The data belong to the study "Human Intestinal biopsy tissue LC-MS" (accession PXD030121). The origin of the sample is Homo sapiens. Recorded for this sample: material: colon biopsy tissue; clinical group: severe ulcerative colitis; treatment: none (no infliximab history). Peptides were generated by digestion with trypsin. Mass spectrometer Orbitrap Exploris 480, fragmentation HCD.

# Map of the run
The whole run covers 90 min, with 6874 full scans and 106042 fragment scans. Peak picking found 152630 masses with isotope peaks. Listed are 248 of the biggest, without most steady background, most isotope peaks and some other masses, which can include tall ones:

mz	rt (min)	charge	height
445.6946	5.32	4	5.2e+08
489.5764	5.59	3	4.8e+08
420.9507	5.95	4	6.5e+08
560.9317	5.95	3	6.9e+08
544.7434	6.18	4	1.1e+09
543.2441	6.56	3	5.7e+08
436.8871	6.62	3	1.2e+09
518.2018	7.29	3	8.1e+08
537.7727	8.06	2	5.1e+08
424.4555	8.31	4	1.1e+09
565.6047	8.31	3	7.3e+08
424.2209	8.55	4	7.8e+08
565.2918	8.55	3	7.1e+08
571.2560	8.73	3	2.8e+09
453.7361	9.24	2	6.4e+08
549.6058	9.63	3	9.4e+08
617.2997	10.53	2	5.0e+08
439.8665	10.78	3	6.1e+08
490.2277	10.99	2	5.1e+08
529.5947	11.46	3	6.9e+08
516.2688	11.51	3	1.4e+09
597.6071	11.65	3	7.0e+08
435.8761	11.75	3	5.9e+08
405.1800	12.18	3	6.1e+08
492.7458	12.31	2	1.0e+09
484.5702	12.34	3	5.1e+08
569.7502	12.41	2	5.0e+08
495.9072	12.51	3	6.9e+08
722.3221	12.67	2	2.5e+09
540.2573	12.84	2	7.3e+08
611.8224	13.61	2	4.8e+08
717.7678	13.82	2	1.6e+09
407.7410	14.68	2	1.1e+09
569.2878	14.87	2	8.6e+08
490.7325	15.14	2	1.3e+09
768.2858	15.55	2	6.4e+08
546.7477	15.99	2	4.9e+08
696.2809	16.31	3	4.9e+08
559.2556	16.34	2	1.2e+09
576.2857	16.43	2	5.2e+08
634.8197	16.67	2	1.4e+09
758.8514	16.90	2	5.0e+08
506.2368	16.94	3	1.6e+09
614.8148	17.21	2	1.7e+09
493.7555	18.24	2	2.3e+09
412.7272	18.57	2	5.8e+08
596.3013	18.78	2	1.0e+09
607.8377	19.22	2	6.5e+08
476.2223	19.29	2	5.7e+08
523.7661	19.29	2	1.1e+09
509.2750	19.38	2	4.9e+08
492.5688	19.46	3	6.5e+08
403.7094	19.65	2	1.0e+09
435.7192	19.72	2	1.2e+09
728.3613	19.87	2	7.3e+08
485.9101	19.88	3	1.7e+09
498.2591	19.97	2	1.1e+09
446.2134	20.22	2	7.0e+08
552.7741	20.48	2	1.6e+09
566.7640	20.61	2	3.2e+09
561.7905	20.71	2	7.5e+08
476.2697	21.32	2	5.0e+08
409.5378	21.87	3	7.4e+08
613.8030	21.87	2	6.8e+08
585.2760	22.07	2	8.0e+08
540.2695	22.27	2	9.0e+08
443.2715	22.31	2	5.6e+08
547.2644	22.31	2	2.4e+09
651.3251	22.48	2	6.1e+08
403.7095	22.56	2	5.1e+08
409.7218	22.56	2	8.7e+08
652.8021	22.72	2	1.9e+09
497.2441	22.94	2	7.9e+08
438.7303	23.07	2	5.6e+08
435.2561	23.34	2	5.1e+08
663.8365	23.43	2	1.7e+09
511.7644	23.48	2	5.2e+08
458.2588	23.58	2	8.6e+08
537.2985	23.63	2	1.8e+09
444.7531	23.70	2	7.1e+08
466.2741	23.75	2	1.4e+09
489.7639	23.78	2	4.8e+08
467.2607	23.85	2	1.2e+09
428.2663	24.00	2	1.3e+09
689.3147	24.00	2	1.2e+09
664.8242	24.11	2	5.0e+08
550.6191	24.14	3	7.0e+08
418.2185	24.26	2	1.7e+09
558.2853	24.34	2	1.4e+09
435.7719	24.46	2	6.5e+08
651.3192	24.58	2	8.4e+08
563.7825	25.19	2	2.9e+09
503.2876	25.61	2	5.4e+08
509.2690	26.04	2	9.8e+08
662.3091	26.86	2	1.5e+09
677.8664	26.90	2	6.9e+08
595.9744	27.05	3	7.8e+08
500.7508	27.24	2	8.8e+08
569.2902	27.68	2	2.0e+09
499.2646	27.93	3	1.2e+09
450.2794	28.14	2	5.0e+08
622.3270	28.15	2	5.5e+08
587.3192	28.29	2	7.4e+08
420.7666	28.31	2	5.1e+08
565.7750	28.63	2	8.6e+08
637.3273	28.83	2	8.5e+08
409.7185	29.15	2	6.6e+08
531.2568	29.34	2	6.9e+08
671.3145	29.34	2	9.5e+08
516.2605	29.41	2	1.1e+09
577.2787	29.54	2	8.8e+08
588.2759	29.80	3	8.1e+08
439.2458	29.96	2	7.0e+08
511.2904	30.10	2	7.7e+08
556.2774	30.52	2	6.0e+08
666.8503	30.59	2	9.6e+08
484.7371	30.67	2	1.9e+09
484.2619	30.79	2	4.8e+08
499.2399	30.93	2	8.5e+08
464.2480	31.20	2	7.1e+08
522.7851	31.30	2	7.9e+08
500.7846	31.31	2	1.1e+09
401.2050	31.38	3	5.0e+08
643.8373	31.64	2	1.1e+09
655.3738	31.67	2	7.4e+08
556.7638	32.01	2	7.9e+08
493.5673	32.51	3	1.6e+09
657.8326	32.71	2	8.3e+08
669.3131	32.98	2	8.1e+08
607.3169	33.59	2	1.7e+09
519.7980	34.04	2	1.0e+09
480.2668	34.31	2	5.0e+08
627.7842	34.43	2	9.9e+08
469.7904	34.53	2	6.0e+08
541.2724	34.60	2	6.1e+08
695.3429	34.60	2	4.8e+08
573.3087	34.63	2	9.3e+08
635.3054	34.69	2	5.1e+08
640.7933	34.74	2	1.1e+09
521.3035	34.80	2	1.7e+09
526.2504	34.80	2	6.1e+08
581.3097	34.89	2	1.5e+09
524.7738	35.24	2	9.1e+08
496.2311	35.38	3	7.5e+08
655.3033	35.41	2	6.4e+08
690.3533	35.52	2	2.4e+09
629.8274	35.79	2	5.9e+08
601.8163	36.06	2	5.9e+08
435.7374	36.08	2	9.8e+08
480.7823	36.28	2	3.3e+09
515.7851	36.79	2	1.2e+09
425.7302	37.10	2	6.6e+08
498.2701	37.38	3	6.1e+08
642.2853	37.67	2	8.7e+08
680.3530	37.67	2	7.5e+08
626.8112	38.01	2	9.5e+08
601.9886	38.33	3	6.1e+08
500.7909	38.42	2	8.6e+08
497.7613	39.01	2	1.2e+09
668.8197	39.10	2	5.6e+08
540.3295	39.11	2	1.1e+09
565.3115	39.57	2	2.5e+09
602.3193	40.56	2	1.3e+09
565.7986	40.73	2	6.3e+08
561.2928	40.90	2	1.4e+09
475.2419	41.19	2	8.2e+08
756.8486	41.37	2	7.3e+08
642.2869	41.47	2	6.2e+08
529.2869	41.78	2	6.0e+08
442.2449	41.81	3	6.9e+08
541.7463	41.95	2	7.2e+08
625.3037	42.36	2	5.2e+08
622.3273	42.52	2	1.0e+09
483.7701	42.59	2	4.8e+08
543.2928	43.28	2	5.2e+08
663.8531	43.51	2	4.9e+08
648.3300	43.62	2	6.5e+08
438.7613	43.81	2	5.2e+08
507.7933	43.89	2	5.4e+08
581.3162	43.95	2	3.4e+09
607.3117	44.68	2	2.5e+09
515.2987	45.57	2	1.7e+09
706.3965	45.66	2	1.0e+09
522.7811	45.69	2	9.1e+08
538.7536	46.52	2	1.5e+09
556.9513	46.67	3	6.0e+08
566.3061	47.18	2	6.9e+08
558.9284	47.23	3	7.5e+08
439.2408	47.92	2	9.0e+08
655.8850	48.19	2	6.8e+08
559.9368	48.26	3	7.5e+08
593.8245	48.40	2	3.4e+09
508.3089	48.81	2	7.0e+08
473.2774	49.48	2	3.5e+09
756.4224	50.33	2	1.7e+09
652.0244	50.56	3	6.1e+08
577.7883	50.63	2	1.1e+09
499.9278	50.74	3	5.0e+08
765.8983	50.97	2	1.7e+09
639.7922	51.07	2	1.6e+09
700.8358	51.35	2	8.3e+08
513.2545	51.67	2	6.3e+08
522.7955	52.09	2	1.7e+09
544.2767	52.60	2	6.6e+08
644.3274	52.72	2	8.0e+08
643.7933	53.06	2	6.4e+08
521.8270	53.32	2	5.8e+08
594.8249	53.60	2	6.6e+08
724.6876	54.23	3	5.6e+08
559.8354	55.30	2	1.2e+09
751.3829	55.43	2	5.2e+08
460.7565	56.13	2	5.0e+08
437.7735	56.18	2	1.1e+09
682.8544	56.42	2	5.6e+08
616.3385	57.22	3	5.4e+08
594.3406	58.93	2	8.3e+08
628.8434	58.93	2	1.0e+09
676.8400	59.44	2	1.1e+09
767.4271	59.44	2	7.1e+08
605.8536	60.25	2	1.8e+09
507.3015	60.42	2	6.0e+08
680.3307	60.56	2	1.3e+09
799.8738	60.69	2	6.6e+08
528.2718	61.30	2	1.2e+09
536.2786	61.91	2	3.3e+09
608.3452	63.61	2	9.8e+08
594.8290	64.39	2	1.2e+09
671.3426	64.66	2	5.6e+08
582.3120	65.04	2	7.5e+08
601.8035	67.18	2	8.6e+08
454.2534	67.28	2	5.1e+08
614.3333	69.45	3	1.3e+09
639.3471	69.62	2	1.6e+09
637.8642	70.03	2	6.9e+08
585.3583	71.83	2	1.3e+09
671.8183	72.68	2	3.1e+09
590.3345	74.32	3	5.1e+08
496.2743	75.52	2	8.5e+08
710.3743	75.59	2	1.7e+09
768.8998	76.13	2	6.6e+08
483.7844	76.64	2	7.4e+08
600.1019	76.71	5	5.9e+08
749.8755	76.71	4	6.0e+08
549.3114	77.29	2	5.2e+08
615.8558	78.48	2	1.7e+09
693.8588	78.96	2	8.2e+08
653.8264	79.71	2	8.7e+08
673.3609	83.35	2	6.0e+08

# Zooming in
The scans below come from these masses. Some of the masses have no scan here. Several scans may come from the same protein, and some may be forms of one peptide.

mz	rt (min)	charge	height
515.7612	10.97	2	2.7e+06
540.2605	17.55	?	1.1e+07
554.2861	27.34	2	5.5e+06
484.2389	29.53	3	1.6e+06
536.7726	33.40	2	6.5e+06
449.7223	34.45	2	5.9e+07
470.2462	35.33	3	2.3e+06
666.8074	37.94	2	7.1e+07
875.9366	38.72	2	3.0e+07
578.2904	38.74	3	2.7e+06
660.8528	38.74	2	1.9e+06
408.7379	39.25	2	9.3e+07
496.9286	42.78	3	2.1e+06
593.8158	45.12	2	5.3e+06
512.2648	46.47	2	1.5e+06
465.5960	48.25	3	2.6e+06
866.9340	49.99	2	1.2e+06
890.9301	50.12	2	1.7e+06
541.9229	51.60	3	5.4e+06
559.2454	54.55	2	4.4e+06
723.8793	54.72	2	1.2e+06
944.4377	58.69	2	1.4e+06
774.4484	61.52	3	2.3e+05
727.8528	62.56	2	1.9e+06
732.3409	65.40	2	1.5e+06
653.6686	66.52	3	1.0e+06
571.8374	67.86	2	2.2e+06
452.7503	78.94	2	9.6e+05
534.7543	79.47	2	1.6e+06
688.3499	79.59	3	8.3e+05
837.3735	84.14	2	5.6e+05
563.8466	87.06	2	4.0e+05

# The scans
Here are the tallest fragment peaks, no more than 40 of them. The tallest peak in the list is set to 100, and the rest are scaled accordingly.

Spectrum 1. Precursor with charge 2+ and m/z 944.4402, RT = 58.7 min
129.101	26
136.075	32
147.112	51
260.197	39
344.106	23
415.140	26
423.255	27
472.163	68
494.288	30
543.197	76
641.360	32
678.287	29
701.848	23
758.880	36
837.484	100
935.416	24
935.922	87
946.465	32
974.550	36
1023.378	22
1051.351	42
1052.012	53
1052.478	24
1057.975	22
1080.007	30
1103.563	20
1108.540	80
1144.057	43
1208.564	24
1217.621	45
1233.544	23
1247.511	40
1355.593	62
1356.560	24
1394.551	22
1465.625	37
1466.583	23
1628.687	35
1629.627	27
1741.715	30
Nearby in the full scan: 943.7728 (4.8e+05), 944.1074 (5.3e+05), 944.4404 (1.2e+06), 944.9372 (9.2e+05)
Peak annotations:
147.11: y1
260.20: y2
423.26: y3
494.29: y4
641.36: y5
837.48: y7
974.55: y8
1217.62: y10
701.85: y12(2+)
758.88: y13(2+)
543.20: b5
1247.51: b11
1465.63: b13
1628.69: b14
129.10: y1-H2O
935.42: prec-H2O(2+)
935.92: prec-NH3(2+)
136.08: Imm-Y
Rank 1: C(+39.99)EVNGQNEHPVFAYLK
Certainty: toss-up, 40%
Protein: Glutathione peroxidase 2 (GPX2, P18283), if the peptide is right

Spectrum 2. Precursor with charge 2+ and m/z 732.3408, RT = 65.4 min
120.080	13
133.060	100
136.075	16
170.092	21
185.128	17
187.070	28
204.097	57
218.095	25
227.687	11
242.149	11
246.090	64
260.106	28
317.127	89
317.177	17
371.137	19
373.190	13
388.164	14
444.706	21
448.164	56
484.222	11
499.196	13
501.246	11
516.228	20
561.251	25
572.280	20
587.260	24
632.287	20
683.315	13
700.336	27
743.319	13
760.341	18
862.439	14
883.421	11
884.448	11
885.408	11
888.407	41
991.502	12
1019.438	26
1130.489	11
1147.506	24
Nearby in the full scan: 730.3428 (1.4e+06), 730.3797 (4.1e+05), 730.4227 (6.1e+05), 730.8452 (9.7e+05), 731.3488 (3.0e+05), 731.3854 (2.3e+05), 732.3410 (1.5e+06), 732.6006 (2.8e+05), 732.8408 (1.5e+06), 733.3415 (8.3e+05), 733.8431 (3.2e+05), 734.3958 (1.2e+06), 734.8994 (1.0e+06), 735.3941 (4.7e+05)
Peak annotations: no ion series assigned
Rank 1: unknown

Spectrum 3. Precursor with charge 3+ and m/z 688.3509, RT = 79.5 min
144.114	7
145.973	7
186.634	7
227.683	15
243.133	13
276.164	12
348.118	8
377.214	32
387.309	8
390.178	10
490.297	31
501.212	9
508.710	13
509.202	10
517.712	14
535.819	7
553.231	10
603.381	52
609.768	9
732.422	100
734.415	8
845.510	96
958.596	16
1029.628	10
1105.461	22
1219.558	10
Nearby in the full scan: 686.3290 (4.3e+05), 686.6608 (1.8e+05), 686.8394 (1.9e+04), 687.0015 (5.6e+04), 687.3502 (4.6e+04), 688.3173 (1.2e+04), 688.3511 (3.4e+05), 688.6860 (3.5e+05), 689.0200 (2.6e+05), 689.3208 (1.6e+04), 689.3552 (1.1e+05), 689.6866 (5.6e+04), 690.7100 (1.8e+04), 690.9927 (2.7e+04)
Peak annotations:
276.16: y2
377.21: y3
490.30: y4
603.38: y5
732.42: y6
845.51: y7
958.60: y8
1029.63: y9
390.18: b3
517.71: b10(2+)
1105.46: b11
553.23: b11(2+)
609.77: b12(2+)
501.21: b5-NH3
508.71: b10-H2O(2+)
509.20: b10-NH3(2+)
243.13: internal IE
Rank 1: SMK(+43.01)GAGTNEDALIEILTTR
Certainty: toss-up, 45%
Lower-ranked matches: (+43.01)-SMKGAGTNEDALIEILTTR (toss-up, 40%)
Too few site-determining ions to place the modification firmly.
Protein: Annexin A3 (ANXA3, P12429)

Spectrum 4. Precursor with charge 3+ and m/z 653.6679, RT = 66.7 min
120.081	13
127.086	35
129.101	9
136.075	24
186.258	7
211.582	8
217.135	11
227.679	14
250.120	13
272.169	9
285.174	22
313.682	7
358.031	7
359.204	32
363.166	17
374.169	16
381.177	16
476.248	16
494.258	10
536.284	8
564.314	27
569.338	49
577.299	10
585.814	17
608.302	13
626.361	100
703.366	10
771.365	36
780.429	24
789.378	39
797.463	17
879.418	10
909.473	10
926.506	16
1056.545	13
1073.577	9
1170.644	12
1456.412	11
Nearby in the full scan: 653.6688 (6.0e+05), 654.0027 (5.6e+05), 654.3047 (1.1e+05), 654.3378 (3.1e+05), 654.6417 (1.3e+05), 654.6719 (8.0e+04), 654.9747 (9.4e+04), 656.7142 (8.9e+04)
Peak annotations:
272.17: y2
359.20: y3
569.34: y5
285.17: y5(2+)
626.36: y6
313.68: y6(2+)
797.46: y7
926.51: y8
1073.58: y9
1170.64: y10
585.81: y10(2+)
789.38: b7
780.43: y7-NH3
909.47: y8-NH3
1056.55: y9-NH3
577.30: y10-NH3(2+)
381.18: b4-H2O
494.26: b5-H2O
608.30: b6-H2O
771.37: b7-H2O
374.17: internal PFE
120.08: Imm-F
136.08: Imm-Y
Rank 1: EPATINYPFEK(+43.01)GPLSPR
Certainty: very likely, 90%
Protein: NADH dehydrogenase [ubiquinone] iron-sulfur protein 8, mitochondrial (NDUFS8, O00217)

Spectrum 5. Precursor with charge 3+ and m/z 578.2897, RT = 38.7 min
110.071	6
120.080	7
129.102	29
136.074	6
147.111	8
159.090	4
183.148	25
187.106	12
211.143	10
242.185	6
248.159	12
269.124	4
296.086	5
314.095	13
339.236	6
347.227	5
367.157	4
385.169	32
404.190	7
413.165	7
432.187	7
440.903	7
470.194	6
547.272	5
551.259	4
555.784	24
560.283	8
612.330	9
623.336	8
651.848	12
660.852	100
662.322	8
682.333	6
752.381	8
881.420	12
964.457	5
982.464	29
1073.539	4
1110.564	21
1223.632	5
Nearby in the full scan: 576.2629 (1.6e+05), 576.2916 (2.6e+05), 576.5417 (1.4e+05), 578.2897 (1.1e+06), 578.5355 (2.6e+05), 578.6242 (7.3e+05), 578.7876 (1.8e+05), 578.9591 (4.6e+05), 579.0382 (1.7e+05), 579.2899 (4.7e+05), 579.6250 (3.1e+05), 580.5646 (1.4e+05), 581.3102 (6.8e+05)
Peak annotations:
147.11: y1
248.16: y2
347.23: y3
623.34: y5
752.38: y6
881.42: y7
982.46: y8
1110.56: y9
555.78: y9(2+)
1223.63: y10
612.33: y10(2+)
660.85: y11(2+)
314.10: b3
413.17: b4
129.10: y1-H2O
547.27: y9-NH3(2+)
651.85: y11-H2O(2+)
296.09: b3-H2O
964.46: b9-NH3
385.17: a4
183.15: internal PL-CO
211.14: internal PL
242.19: internal LK
339.24: internal PLK
120.08: Imm-F
Rank 1: (-18.01)-ESDVPLKTEEFEVTK
Certainty: likely, 70%
Protein: Myeloid-derived growth factor (MYDGF, Q969H8), if the peptide is right

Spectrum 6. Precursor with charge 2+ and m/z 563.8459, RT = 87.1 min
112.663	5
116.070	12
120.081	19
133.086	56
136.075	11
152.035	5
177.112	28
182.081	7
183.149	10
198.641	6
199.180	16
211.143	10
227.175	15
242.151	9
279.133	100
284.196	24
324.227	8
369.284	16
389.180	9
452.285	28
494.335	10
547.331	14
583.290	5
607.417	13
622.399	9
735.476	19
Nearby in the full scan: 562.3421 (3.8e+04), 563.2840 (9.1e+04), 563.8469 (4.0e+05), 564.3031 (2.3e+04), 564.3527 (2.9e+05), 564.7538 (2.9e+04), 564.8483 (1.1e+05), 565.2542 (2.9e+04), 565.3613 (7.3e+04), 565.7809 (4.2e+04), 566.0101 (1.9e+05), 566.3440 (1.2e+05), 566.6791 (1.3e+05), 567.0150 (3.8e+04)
Peak annotations:
182.08: y1
279.13: y2
227.18: b2
284.20: b3
494.34: b5
607.42: b6
389.18: y3-H2O
199.18: a2
183.15: internal IP-CO
211.14: internal IP
242.15: internal LQ
324.23: internal IPL
452.29: internal PLLQ
136.08: Imm-Y
Rank 1: LLGIPLLQPY
Certainty: near certain, 99%
Protein: Tubulin-specific chaperone cofactor E-like protein (TBCEL, Q5QJ74)

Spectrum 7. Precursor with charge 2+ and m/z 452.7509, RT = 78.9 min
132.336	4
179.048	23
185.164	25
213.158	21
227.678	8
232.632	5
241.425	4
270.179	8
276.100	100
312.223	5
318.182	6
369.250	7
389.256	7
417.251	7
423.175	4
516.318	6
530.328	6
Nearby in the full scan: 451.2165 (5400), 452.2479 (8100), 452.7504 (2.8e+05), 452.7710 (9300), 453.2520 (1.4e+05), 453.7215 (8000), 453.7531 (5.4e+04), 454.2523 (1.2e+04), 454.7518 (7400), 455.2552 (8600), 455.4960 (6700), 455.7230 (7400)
Peak annotations:
179.05: y1
276.10: y2
423.18: y3
213.16: b2
312.22: b3
185.16: a2
270.18: internal VLG
318.18: internal LGF
369.25: internal VVLG
417.25: internal VLGF
Rank 1: LVVLGFPC(+57.02)
Certainty: near certain, 99%
Protein: Glutathione peroxidase 2 (GPX2, P18283) (or a close relative)

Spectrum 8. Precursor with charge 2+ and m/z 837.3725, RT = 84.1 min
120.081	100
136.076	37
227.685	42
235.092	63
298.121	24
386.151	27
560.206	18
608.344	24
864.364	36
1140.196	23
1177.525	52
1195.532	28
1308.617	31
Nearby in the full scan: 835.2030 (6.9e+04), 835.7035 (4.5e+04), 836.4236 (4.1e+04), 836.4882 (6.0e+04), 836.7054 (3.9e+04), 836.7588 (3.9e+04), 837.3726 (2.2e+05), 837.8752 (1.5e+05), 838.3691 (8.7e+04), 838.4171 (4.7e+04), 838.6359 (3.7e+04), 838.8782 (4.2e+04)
Peak annotations:
235.09: y2
864.36: b7
1195.53: b10
1308.62: b11
1177.53: b10-H2O
120.08: Imm-F
136.08: Imm-Y
Rank 1: LPYPYDDPFSLMTD
Certainty: very likely, 90%
Protein: Glutathione peroxidase 2 (GPX2, P18283)

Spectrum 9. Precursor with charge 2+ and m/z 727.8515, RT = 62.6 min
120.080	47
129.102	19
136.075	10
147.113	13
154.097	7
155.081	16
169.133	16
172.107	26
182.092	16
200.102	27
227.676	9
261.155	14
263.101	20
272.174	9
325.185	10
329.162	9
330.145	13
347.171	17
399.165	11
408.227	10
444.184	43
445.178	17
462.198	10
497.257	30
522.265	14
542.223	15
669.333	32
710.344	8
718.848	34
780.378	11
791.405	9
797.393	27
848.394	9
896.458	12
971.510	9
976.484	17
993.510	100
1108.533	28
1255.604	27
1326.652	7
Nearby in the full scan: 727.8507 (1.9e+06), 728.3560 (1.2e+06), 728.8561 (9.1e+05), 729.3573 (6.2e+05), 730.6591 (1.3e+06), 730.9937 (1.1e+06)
Peak annotations:
147.11: y1
261.16: y2
408.23: y3
522.27: y4
669.33: y5
797.39: y6
896.46: y7
993.51: y8
497.26: y8(2+)
1108.53: y9
1255.60: y10
1326.65: y11
200.10: b2
347.17: b3
462.20: b4
129.10: y1-H2O
976.48: y8-NH3
182.09: b2-H2O
329.16: b3-H2O
330.15: b3-NH3
444.18: b4-H2O
542.22: b5-NH3
172.11: a2
718.85: prec-H2O(2+)
263.10: internal FD
325.19: internal PVQ
120.08: Imm-F
Rank 1: QAFDPVQFNFNK
Certainty: near certain, 99%
Protein: GDP-D-glucose phosphorylase 1 (GDPGP1, Q6ZNW5)

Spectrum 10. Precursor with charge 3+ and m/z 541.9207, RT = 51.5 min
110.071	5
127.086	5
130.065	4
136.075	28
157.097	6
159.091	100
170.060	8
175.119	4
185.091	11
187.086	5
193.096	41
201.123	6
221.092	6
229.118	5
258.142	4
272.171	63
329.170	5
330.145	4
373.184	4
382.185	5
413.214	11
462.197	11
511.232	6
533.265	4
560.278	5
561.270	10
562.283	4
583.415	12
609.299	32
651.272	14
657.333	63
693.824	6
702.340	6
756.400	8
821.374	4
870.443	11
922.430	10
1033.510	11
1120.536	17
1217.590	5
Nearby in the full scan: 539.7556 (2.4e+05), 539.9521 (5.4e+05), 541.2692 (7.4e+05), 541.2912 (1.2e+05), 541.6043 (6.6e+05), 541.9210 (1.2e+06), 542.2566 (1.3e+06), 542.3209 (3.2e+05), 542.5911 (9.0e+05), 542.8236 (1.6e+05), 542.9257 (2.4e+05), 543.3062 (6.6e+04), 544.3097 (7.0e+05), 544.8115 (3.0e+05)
Peak annotations:
413.21: y3
560.28: y4
657.33: y5
329.17: y5(2+)
756.40: y6
870.44: y7
1033.51: y8
1120.54: y9
1217.59: y10
609.30: y10(2+)
702.34: y11(2+)
221.09: b2
258.14: y2-H2O
693.82: y11-NH3(2+)
193.10: a2
157.10: internal PS-CO
185.09: internal PS
382.19: internal PFH
462.20: internal PSYN
511.23: internal PFHE
110.07: Imm-H
136.08: Imm-Y
159.09: Imm-W
Rank 1: GYWPSYNVPFHEK
Certainty: near certain, 99%
Protein: Phospholipase B-like 1 (PLBD1, Q6P4A8)

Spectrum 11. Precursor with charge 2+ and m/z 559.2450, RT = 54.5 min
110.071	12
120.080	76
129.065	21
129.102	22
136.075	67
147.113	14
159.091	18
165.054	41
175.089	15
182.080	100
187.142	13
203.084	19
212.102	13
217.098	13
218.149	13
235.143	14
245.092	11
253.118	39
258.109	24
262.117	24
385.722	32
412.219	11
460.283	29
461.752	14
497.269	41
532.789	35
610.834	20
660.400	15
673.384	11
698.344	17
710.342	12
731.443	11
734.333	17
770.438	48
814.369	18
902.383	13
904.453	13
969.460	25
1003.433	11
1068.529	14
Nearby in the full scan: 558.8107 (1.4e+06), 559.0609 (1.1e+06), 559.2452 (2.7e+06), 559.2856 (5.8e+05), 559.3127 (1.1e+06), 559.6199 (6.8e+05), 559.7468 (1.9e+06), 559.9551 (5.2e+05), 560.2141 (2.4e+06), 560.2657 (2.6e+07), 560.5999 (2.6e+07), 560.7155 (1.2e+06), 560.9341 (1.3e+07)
Peak annotations:
182.08: y1
253.12: y2
129.07: b2
258.11: b3
734.33: b7
136.08: Imm-Y
Rank 1: GAEIEYAMAY
Certainty: near certain, 99%
Protein: Myeloid-derived growth factor (MYDGF, Q969H8)

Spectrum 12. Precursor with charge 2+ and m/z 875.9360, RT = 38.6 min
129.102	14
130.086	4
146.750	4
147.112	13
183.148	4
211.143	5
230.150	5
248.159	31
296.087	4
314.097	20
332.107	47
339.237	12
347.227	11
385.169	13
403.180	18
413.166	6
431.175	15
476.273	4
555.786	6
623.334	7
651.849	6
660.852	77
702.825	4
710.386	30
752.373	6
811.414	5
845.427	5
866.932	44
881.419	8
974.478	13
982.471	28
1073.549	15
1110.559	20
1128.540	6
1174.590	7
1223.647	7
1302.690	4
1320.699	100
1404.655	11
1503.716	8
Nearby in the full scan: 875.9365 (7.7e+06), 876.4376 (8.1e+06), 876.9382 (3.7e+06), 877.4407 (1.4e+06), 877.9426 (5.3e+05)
Peak annotations:
147.11: y1
248.16: y2
347.23: y3
476.27: y4
623.33: y5
752.37: y6
881.42: y7
982.47: y8
1110.56: y9
555.79: y9(2+)
1223.65: y10
1320.70: y11
660.85: y11(2+)
710.39: y12(2+)
811.41: y14(2+)
332.11: b3
431.18: b4
1128.54: b10
1404.66: b12
702.83: b12(2+)
1503.72: b13
129.10: y1-H2O
130.09: y1-NH3
230.15: y2-H2O
1302.69: y11-H2O
651.85: y11-H2O(2+)
314.10: b3-H2O
413.17: b4-H2O
403.18: a4
866.93: prec-H2O(2+)
183.15: internal PL-CO
211.14: internal PL
339.24: internal PLK
Rank 1: ESDVPLKTEEFEVTK
Certainty: near certain, 99%
Protein: Myeloid-derived growth factor (MYDGF, Q969H8)

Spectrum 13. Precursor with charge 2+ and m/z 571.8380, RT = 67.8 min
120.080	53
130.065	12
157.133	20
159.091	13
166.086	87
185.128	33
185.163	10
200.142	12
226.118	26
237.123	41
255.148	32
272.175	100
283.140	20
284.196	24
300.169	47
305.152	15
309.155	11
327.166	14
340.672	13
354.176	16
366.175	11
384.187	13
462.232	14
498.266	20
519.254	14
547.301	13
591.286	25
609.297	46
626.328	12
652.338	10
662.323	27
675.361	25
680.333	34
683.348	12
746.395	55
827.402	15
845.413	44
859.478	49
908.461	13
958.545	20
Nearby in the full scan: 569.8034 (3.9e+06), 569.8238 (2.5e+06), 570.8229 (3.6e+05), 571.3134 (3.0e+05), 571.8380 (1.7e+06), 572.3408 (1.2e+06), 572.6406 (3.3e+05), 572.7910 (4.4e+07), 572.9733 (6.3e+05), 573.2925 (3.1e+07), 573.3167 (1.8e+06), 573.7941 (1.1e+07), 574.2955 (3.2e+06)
Peak annotations:
547.30: y5
675.36: y6
746.40: y7
859.48: y8
958.55: y9
185.13: b2
284.20: b3
157.13: a2
Rank 1: ALVIAQALGMR
Certainty: near certain, 99%
Protein: Z-DNA-binding protein 1 (ZBP1, Q9H171)

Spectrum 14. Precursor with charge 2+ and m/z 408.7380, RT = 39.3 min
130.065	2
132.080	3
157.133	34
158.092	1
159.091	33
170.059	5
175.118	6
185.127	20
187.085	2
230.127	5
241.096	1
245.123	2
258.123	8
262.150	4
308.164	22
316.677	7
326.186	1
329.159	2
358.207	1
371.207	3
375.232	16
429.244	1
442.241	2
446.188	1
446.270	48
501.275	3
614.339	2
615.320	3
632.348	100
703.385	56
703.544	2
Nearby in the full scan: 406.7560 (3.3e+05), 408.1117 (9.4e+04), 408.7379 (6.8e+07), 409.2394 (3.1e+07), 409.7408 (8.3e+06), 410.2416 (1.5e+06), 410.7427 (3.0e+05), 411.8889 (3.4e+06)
Peak annotations:
175.12: y1
262.15: y2
375.23: y3
446.27: y4
632.35: y5
316.68: y5(2+)
703.39: y6
185.13: b2
371.21: b3
442.24: b4
158.09: y1-NH3
245.12: y2-NH3
358.21: y3-NH3
429.24: y4-NH3
614.34: y5-H2O
615.32: y5-NH3
308.16: y5-NH3(2+)
157.13: a2
230.13: internal AW-CO
258.12: internal AW
329.16: internal AWA
159.09: Imm-W
Rank 1: IAWALSR
Certainty: near certain, 99%
Protein: Lactoylglutathione lyase (GLO1, Q04760)

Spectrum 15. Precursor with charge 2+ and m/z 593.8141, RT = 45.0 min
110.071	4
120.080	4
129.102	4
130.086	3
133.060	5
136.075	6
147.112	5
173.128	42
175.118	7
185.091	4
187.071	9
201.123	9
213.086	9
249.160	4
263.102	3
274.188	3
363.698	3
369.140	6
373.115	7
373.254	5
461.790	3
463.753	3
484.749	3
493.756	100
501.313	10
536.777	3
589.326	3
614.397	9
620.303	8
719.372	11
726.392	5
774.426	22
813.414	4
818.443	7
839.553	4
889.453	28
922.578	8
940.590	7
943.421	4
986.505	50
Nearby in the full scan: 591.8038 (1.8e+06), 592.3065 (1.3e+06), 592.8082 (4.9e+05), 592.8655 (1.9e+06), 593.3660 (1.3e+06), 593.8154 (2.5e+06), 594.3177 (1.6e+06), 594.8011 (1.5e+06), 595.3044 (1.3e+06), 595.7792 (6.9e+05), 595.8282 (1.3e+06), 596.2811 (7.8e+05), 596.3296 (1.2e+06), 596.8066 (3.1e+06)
Peak annotations:
175.12: y1
274.19: y2
373.25: y3
501.31: y4
614.40: y5
774.43: y6
889.45: y7
986.51: y8
493.76: y8(2+)
201.12: b2
484.75: y8-H2O(2+)
173.13: a2
185.09: internal PD-CO
213.09: internal PD
373.12: internal PDC(+57.02)
Rank 1: SLPDC(+57.02)LQVVR
Certainty: near certain, 99%
Protein: Ubiquitin-associated protein 1 (UBAP1, Q9NZ09)

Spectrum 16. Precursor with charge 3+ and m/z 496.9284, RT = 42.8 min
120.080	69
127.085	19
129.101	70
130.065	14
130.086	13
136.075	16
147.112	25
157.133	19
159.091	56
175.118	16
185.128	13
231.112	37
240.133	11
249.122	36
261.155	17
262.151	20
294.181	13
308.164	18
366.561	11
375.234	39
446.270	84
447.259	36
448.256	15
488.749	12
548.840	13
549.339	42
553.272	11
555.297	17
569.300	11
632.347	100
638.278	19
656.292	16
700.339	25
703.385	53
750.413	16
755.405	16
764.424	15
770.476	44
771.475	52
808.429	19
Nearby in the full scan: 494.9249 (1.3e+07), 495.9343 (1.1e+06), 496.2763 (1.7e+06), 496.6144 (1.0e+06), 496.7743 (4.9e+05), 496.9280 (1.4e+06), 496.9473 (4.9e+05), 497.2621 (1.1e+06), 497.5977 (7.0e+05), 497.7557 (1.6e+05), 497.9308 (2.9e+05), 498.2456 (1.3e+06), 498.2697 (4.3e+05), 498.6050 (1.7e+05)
Compared with scan 14, this peptide measures about 672.30 Da heavier. Recurring here: scan 14's y1, y2, y3, y4, y5 and y6.
Peak annotations:
175.12: y1
262.15: y2
375.23: y3
446.27: y4
632.35: y5
703.39: y6
308.16: y5-NH3(2+)
240.13: b2-H2O
656.29: b5-NH3
159.09: Imm-W
Rank 1: EKDEK(+43.01)IAWALSR
Certainty: likely, 75%
Lower-ranked matches: EK(+43.01)DEKIAWALSR (long shot, 15%)
Too few site-determining ions to place the modification firmly.
Protein: Lactoylglutathione lyase (GLO1, Q04760)

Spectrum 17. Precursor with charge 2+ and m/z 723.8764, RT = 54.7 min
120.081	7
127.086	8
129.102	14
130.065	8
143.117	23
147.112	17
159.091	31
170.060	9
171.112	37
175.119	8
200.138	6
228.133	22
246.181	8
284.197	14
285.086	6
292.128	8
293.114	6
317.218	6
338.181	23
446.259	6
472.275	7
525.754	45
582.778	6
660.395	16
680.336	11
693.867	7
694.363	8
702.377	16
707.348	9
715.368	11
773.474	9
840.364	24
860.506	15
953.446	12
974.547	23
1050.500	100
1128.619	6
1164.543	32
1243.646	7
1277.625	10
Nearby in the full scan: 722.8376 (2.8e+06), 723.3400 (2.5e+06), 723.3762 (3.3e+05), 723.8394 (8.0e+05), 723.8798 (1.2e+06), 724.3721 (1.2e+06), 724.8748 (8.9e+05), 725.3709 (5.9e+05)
Peak annotations:
147.11: y1
246.18: y2
317.22: y3
446.26: y4
660.40: y6
773.47: y7
860.51: y8
974.55: y9
129.10: y1-H2O
1128.62: y10-NH3
1243.65: y11-NH3
715.37: prec-NH3(2+)
159.09: Imm-W
Rank 1: WDK(+43.01)NSLTLEAVK
Certainty: very likely, 90%
Protein: Phosphopentomutase (PGM2, Q96G03)

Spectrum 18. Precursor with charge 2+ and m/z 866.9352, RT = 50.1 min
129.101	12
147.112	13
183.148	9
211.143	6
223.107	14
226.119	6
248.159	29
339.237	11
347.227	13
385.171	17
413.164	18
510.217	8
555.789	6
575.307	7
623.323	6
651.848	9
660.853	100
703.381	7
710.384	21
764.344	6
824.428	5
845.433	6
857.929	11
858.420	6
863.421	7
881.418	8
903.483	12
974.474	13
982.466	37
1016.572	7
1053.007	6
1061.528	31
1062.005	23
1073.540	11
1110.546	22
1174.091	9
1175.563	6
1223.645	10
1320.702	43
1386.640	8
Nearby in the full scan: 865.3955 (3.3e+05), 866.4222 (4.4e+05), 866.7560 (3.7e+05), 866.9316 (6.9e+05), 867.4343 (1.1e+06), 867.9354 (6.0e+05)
Relative to scan 12, this peptide measures about 18.00 Da lighter. The peaks in common include scan 12's y3, y7, y8, y9(2+), y10, y11, y11(2+) and y12(2+). Shifted by that mass: that scan's b4 to 413.16, b12 to 1386.64.
Peak annotations:
147.11: y1
248.16: y2
347.23: y3
881.42: y7
982.47: y8
555.79: y9(2+)
1223.65: y10
1320.70: y11
660.85: y11(2+)
710.38: y12(2+)
413.16: b4
510.22: b5
1386.64: b12
129.10: y1-H2O
651.85: y11-H2O(2+)
385.17: a4
857.93: prec-H2O(2+)
858.42: prec-NH3(2+)
183.15: internal PL-CO
211.14: internal PL
339.24: internal PLK
Rank 1: (-18.01)-ESDVPLKTEEFEVTK
Certainty: likely, 75%
Protein: Myeloid-derived growth factor (MYDGF, Q969H8), if the peptide is right

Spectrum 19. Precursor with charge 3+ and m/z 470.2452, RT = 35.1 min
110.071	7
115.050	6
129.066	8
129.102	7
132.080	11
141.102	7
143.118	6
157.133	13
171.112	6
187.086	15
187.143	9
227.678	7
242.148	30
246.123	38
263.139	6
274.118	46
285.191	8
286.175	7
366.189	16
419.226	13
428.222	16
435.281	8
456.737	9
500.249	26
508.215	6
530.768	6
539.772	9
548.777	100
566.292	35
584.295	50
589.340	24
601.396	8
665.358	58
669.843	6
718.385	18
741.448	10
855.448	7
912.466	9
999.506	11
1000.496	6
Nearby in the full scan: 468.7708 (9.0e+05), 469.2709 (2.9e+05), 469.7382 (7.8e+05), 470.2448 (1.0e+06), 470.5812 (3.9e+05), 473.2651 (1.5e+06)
Peak annotations:
263.14: y2
589.34: y5
718.39: y6
855.45: y7
428.22: y7(2+)
912.47: y8
456.74: y8(2+)
999.51: y9
500.25: y9(2+)
548.78: y10(2+)
584.30: y11(2+)
129.07: b2
242.15: b3
419.23: y7-H2O(2+)
539.77: y10-H2O(2+)
143.12: internal GL-CO
171.11: internal GL
508.22: internal PSGHE
110.07: Imm-H
Rank 1: AGLAPSGHEGIRPF
Certainty: near certain, 99%
Protein: Acetylgalactosaminyl-O-glycosyl-glycoprotein beta-1,3-N-acetylglucosaminyltransferase (B3GNT6, Q6ZMB0)

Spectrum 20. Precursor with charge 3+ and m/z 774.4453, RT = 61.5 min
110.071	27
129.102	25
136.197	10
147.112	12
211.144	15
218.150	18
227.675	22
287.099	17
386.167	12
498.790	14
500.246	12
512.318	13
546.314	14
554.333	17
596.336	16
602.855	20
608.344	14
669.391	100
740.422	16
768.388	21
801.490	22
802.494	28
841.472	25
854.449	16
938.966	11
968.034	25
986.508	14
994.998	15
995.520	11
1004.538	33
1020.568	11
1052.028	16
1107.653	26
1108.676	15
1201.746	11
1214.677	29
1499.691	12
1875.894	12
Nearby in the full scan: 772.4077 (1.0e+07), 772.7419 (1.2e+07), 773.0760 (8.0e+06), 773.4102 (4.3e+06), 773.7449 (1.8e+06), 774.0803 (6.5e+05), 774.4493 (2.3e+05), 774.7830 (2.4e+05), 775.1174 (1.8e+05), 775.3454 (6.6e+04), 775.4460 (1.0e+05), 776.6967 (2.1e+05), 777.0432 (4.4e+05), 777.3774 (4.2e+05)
Peak annotations:
147.11: y1
669.39: y6
740.42: y7
841.47: y8
1004.54: y9
1214.68: y11
512.32: b4
1107.65: b9
554.33: b9(2+)
602.86: b10(2+)
129.10: y1-H2O
Rank 1: K(+43.01)QLVKPEQLPIYTAPPLQSK
Certainty: long shot, 30%
Protein: MICOS complex subunit MIC27 (APOOL, Q6UXV4), if the peptide is right

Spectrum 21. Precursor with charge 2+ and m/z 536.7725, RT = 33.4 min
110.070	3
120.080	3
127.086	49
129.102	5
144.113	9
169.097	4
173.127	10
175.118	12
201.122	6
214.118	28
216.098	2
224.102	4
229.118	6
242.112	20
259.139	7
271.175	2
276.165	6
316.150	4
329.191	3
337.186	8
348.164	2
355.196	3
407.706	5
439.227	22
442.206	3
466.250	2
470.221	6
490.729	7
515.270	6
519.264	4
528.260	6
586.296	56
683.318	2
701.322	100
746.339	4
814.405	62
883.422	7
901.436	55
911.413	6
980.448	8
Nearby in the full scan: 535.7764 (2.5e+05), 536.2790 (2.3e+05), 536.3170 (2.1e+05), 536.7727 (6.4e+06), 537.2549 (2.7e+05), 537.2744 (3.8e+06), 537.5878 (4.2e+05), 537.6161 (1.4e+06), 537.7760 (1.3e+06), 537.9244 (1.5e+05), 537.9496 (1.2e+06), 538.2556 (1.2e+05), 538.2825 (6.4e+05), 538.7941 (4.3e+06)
Peak annotations:
175.12: y1
276.17: y2
439.23: y3
586.30: y4
701.32: y5
814.41: y6
407.71: y6(2+)
901.44: y7
259.14: b2
883.42: y7-H2O
242.11: b2-NH3
355.20: b3-NH3
470.22: b4-NH3
144.11: a1
528.26: prec-NH3(2+)
173.13: internal SL-CO
201.12: internal SL
229.12: internal LD
316.15: internal SLD
120.08: Imm-F
Rank 1: K(+43.01)SLDFYTR
Certainty: likely, 80%
Lower-ranked matches: (+43.01)-KSLDFYTR (long shot, 10%)
Too few site-determining ions to place the modification firmly.
Protein: Lactoylglutathione lyase (GLO1, Q04760)

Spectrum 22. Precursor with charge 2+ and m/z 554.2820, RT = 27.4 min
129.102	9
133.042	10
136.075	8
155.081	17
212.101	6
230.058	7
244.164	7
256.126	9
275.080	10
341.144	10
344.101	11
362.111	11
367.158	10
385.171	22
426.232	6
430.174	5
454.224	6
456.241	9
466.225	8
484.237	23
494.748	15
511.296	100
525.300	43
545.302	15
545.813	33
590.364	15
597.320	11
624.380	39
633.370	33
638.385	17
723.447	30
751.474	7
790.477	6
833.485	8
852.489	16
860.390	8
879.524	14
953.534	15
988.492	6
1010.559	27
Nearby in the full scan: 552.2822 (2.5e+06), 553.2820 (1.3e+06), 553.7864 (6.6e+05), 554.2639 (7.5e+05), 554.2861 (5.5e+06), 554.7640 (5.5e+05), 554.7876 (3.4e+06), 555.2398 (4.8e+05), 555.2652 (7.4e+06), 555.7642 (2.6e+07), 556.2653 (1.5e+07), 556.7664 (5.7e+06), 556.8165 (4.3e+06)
Peak annotations:
633.37: y5
833.49: y7
275.08: b2
362.11: b3
129.10: y1-H2O
344.10: b3-H2O
133.04: a1
Rank 1: C(+57.02)NSLPAK(+43.01)FK
Certainty: long shot, 35%
Protein: Vacuolar protein sorting-associated protein 29 (VPS29, Q9UBQ0), if the peptide is right

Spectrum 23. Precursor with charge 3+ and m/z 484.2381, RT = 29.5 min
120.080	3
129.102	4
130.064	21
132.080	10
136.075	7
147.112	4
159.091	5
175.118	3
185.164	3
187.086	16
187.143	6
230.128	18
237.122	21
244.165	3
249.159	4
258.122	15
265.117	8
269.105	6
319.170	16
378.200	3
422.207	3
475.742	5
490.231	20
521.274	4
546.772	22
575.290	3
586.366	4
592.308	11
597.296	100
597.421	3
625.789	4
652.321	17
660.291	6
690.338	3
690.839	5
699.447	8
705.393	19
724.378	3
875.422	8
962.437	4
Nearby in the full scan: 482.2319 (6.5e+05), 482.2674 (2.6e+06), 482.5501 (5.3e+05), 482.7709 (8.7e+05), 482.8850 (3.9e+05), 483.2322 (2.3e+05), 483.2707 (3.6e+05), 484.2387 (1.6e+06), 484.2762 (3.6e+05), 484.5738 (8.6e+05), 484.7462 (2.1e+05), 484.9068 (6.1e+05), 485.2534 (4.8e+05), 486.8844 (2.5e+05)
Peak annotations:
175.12: y1
319.17: y3
660.29: y6
490.23: y8(2+)
546.77: y9(2+)
597.30: y10(2+)
690.34: y11(2+)
258.12: b2
962.44: y8-NH3
230.13: a2
378.20: internal TIY
136.08: Imm-Y
159.09: Imm-W
690.84: y11(2+) 13C
Rank 1: AWTIYRPEDSGR
Certainty: near certain, 99%
Protein: Z-DNA-binding protein 1 (ZBP1, Q9H171)

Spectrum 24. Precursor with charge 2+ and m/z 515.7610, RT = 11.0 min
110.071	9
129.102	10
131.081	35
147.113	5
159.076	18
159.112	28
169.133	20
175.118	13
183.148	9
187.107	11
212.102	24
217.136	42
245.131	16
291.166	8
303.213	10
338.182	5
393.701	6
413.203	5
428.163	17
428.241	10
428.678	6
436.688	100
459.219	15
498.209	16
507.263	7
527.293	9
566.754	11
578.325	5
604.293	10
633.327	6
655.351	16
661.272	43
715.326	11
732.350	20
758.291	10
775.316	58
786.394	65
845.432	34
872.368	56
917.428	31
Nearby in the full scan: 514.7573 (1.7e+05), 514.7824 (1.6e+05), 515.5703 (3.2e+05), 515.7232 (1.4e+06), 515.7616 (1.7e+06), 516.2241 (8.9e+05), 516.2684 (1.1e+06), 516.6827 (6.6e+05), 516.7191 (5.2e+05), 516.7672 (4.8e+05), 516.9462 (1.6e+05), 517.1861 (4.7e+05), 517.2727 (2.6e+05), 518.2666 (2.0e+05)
Peak annotations:
147.11: y1
291.17: y3
527.29: y5
655.35: y6
786.39: y7
393.70: y7(2+)
917.43: y8
459.22: y8(2+)
245.13: b2
129.10: y1-H2O
217.14: a2
110.07: Imm-H
Rank 1: IMMQVHGSK
Certainty: near certain, 99%
Protein: Mitochondrial adenyl nucleotide antiporter SLC25A24 (SLC25A24, Q6NUK1)

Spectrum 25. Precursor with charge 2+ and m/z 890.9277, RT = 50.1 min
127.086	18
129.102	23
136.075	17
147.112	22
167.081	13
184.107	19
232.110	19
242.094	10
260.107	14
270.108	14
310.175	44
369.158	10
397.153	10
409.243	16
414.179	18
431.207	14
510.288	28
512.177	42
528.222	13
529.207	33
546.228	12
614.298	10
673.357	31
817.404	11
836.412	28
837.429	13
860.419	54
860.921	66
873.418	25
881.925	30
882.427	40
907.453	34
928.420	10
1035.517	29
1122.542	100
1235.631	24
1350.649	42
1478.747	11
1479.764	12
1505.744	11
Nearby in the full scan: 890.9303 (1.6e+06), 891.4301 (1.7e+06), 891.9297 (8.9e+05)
Peak annotations:
147.11: y1
310.18: y2
409.24: y3
510.29: y4
673.36: y5
836.41: y6
907.45: y7
1035.52: y8
1122.54: y9
1235.63: y10
1350.65: y11
260.11: b2
431.21: b3
546.23: b4
129.10: y1-H2O
242.09: b2-H2O
414.18: b3-NH3
528.22: b4-H2O
529.21: b4-NH3
928.42: b8-NH3
232.11: a2
881.93: prec-H2O(2+)
882.43: prec-NH3(2+)
136.08: Imm-Y
Rank 1: QMK(+43.01)DISQAYYTVYK
Certainty: very likely, 90%
Protein: Annexin A3 (ANXA3, P12429)

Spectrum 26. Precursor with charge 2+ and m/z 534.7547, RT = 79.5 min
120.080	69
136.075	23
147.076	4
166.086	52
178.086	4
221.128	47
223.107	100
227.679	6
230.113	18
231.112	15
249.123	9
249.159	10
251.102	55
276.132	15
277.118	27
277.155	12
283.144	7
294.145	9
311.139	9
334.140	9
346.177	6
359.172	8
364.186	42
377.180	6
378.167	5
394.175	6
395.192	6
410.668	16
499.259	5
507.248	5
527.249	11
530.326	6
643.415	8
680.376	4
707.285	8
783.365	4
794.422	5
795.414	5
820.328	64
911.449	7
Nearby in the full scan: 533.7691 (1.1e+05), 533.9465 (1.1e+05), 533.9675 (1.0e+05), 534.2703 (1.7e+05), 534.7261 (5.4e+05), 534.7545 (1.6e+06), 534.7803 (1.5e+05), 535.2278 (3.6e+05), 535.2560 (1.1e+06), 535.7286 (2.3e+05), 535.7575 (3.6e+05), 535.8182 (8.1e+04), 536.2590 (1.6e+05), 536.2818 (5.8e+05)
Peak annotations:
166.09: y1
294.15: y2
395.19: y3
251.10: b2
364.19: b3
527.25: b4
276.13: y2-H2O
277.12: y2-NH3
377.18: y3-H2O
378.17: y3-NH3
346.18: b3-H2O
223.11: a2
221.13: internal FT-CO
230.11: internal TQ
231.11: internal FT-H2O
249.12: internal FT
249.16: internal YL-CO
277.16: internal YL
283.14: internal YF-CO
311.14: internal YF
120.08: Imm-F
136.08: Imm-Y
Rank 1: SYLYFTQF
Certainty: near certain, 99%
Protein: Myeloid-derived growth factor (MYDGF, Q969H8)

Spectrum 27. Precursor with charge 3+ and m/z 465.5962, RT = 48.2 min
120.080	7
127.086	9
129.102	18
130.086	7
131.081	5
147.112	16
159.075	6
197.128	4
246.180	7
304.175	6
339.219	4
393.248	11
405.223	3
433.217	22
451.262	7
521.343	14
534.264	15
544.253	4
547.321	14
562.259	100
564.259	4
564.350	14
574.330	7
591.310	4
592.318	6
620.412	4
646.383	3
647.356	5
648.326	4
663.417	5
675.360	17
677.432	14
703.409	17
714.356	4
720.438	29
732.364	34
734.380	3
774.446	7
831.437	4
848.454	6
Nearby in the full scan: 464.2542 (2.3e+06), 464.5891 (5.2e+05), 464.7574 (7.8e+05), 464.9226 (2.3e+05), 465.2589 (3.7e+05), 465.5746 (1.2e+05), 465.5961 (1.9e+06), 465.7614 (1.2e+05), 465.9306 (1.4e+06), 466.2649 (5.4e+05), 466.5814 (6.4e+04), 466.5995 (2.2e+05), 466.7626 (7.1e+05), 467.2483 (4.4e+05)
Peak annotations:
147.11: y1
246.18: y2
393.25: y3
197.13: y3(2+)
564.35: y4
663.42: y5
720.44: y6
304.18: b2
433.22: b3
562.26: b4
732.36: b6
831.44: b7
129.10: y1-H2O
130.09: y1-NH3
547.32: y4-NH3
646.38: y5-NH3
703.41: y6-NH3
544.25: b4-H2O
714.36: b6-H2O
405.22: a3
534.26: a4
120.08: Imm-F
Rank 1: RFEELGVK(+43.01)FVK
Certainty: very likely, 90%
Protein: Lactoylglutathione lyase (GLO1, Q04760)

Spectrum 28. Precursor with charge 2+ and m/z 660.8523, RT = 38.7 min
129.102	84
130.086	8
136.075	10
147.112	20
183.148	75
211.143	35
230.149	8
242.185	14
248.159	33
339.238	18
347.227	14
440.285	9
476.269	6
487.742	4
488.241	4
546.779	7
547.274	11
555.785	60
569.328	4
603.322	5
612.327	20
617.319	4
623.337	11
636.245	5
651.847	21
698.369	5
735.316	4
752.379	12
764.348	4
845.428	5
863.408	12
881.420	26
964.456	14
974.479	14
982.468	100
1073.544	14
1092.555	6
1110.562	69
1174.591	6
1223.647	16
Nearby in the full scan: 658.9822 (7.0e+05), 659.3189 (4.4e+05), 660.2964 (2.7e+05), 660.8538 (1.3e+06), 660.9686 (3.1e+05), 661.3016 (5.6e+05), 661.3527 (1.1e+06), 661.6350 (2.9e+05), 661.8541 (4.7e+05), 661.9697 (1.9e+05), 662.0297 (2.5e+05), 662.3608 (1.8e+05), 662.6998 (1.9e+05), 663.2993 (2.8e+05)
Against scan 12, this peptide measures about 430.17 Da lighter. The two peak together, so the shorter may have broken off the longer in the ion source. Shared peaks include that scan's y4, y5, y6, y7, y8, y9, y9(2+) and y10. Moved by the same mass, divided by the ion's charge: scan 12's b10 to 698.37 (b6 here), b12 to 974.48 (b8 here), b12(2+) to 487.74 (b8(2+) here), b13 to 1073.54 (b9 here).
Peak annotations:
147.11: y1
248.16: y2
347.23: y3
476.27: y4
623.34: y5
752.38: y6
881.42: y7
982.47: y8
1110.56: y9
555.79: y9(2+)
1223.65: y10
612.33: y10(2+)
211.14: b2
339.24: b3
440.29: b4
569.33: b5
698.37: b6
845.43: b7
974.48: b8
487.74: b8(2+)
1073.54: b9
1174.59: b10
129.10: y1-H2O
130.09: y1-NH3
230.15: y2-H2O
863.41: y7-H2O
964.46: y8-H2O
1092.56: y9-H2O
546.78: y9-H2O(2+)
547.27: y9-NH3(2+)
603.32: y10-H2O(2+)
183.15: a2
651.85: prec-H2O(2+)
242.19: internal LK
488.24: b8(2+) 13C
Rank 1: PLKTEEFEVTK
Certainty: near certain, 99%
Protein: Myeloid-derived growth factor (MYDGF, Q969H8)

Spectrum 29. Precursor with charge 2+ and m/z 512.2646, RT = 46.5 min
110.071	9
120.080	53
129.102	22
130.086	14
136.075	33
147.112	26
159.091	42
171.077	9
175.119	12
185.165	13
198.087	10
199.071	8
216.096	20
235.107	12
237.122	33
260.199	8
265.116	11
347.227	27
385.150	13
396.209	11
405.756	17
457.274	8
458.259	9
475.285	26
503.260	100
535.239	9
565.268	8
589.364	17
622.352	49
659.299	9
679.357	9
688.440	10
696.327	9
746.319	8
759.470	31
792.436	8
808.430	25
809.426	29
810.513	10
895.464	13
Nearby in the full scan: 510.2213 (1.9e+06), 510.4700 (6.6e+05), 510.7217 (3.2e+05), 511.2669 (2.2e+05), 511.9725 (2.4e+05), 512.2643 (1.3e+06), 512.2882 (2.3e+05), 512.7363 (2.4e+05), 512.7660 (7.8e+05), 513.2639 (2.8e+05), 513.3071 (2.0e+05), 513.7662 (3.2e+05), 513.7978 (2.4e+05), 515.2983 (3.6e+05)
Peak annotations:
147.11: y1
260.20: y2
347.23: y3
475.29: y4
622.35: y5
808.43: y6
895.46: y7
216.10: b2
129.10: y1-H2O
130.09: y1-NH3
457.27: y4-H2O
458.26: y4-NH3
396.21: y6-NH3(2+)
198.09: b2-H2O
199.07: b2-NH3
385.15: b3-NH3
659.30: b5-H2O
746.32: b6-H2O
503.26: prec-H2O(2+)
120.08: Imm-F
159.09: Imm-W
Rank 1: QSWFQSLK
Certainty: near certain, 99%
Protein: Protein FAM185A (FAM185A, Q8N0U4)

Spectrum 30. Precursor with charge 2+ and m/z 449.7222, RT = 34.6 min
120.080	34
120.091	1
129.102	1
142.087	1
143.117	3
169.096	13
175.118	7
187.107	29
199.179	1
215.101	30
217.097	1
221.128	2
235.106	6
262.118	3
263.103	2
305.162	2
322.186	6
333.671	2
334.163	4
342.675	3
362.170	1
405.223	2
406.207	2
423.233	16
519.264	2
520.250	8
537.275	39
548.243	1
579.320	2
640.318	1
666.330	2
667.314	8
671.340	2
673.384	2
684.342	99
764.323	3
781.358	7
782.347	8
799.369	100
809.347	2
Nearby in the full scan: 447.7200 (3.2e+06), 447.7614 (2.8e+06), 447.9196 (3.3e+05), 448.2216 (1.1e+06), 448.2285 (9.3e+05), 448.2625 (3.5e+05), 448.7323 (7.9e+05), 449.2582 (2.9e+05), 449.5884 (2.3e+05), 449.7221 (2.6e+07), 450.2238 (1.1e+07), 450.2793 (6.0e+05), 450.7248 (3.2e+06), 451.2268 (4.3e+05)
Peak annotations:
175.12: y1
322.19: y2
423.23: y3
537.28: y4
684.34: y5
342.68: y5(2+)
799.37: y6
215.10: b2
362.17: b3
305.16: y2-NH3
405.22: y3-H2O
406.21: y3-NH3
519.26: y4-H2O
520.25: y4-NH3
666.33: y5-H2O
667.31: y5-NH3
333.67: y5-H2O(2+)
334.16: y5-NH3(2+)
781.36: y6-H2O
782.35: y6-NH3
187.11: a2
235.11: internal DF-CO
262.12: internal FN
263.10: internal DF
120.08: Imm-F
Rank 1: VDFNTFR
Certainty: near certain, 99%
Protein: Glutathione peroxidase 2 (GPX2, P18283)

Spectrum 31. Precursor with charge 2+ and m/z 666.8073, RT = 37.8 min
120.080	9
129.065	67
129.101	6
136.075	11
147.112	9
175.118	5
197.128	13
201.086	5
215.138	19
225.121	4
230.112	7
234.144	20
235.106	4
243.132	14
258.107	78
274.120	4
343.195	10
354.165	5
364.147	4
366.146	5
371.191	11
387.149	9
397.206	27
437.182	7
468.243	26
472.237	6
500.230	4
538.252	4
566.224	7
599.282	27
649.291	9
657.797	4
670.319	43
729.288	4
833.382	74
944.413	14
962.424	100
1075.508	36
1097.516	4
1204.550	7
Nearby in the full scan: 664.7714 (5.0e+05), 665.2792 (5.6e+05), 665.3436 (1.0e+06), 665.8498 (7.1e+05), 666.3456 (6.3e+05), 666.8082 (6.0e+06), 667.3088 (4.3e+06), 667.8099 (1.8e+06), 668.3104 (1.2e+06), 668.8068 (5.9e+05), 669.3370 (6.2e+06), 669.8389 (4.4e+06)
Relative to scan 11, this peptide measures about 215.12 Da heavier. Shared peaks include that scan's b2 and b3. Shifted by that mass: scan 11's y1 to 397.21 (y3 here), y2 to 468.24 (y4 here).
Peak annotations:
147.11: y1
234.14: y2
397.21: y3
468.24: y4
599.28: y5
670.32: y6
833.38: y7
962.42: y8
1075.51: y9
538.25: y9(2+)
1204.55: y10
129.07: b2
258.11: b3
371.19: b4
500.23: b5
129.10: y1-H2O
944.41: y8-H2O
230.11: a3
343.20: a4
472.24: a5
657.80: prec-H2O(2+)
201.09: internal AE
215.14: internal EI-CO
225.12: internal EI-H2O
235.11: internal YA
243.13: internal EI
274.12: internal AMA
364.15: internal EYA
366.15: internal YAM
437.18: internal YAMA
136.08: Imm-Y
Rank 1: GAEIEYAMAYSK
Certainty: near certain, 99%
Protein: Myeloid-derived growth factor (MYDGF, Q969H8)

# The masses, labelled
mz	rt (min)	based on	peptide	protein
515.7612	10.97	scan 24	IMMQVHGSK	SLC25A24
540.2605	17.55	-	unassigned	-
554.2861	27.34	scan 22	C(+57.02)NSLPAK(+43.01)FK (only a guess)	VPS29, if the peptide is right
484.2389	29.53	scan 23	AWTIYRPEDSGR	ZBP1
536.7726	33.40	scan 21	K(+43.01)SLDFYTR (site uncertain)	GLO1
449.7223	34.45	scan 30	VDFNTFR	GPX2
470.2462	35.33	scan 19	AGLAPSGHEGIRPF	B3GNT6
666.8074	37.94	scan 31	GAEIEYAMAYSK	MYDGF
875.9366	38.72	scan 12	ESDVPLKTEEFEVTK	MYDGF
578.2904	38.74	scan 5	(-18.01)-ESDVPLKTEEFEVTK (uncertain)	MYDGF, if the peptide is right
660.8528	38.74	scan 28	PLKTEEFEVTK	MYDGF
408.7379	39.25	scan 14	IAWALSR	GLO1
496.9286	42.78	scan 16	EKDEK(+43.01)IAWALSR (site uncertain)	GLO1
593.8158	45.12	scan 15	SLPDC(+57.02)LQVVR	UBAP1
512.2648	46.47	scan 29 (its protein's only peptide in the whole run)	QSWFQSLK	FAM185A (rests on one peptide)
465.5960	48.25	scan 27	RFEELGVK(+43.01)FVK	GLO1
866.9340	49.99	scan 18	(-18.01)-ESDVPLKTEEFEVTK (uncertain)	MYDGF, if the peptide is right
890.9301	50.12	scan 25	QMK(+43.01)DISQAYYTVYK	ANXA3
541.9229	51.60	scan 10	GYWPSYNVPFHEK	PLBD1
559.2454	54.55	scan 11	GAEIEYAMAY	MYDGF
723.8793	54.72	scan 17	WDK(+43.01)NSLTLEAVK	PGM2
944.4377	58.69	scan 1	C(+39.99)EVNGQNEHPVFAYLK (only a guess)	GPX2, if the peptide is right
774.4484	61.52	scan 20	K(+43.01)QLVKPEQLPIYTAPPLQSK (only a guess)	APOOL, if the peptide is right
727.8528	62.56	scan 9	QAFDPVQFNFNK	GDPGP1
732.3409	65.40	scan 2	unassigned	-
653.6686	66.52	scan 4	EPATINYPFEK(+43.01)GPLSPR	NDUFS8
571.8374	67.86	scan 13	ALVIAQALGMR	ZBP1
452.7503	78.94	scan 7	LVVLGFPC(+57.02)	GPX2 (or a close relative)
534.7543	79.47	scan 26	SYLYFTQF	MYDGF
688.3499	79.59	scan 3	SMK(+43.01)GAGTNEDALIEILTTR (site uncertain)	ANXA3
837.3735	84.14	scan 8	LPYPYDDPFSLMTD	GPX2
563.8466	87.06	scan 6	LLGIPLLQPY	TBCEL

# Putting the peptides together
- Scans 3 and 25: 2 peptides of Annexin A3 (ANXA3, P12429). These scans cover residues 102-120 and 124-137 of its 323 residues.
- Scans 7, 8 and 30: 3 peptides of Glutathione peroxidase 2 (GPX2, P18283). These scans cover residues 21-27, 61-68 and 123-136 of its 190 residues. 1 of the peptides could also come from a close relative. Scan 1 may belong here too.
- Scans 11, 12, 26, 28 and 31: 5 peptides of Myeloid-derived growth factor (MYDGF, Q969H8). These scans cover residues 101-108, 114-125 and 131-145 of its 173 residues. Scans 5 and 18 may belong here too.
- Scans 13 and 23: 2 peptides of Z-DNA-binding protein 1 (ZBP1, Q9H171). These scans cover residues 125-135 and 161-172 of its 429 residues.
- Scans 14, 16, 21 and 27: 4 peptides of Lactoylglutathione lyase (GLO1, Q04760). These scans cover residues 44-51, 84-95 and 141-151 of its 184 residues.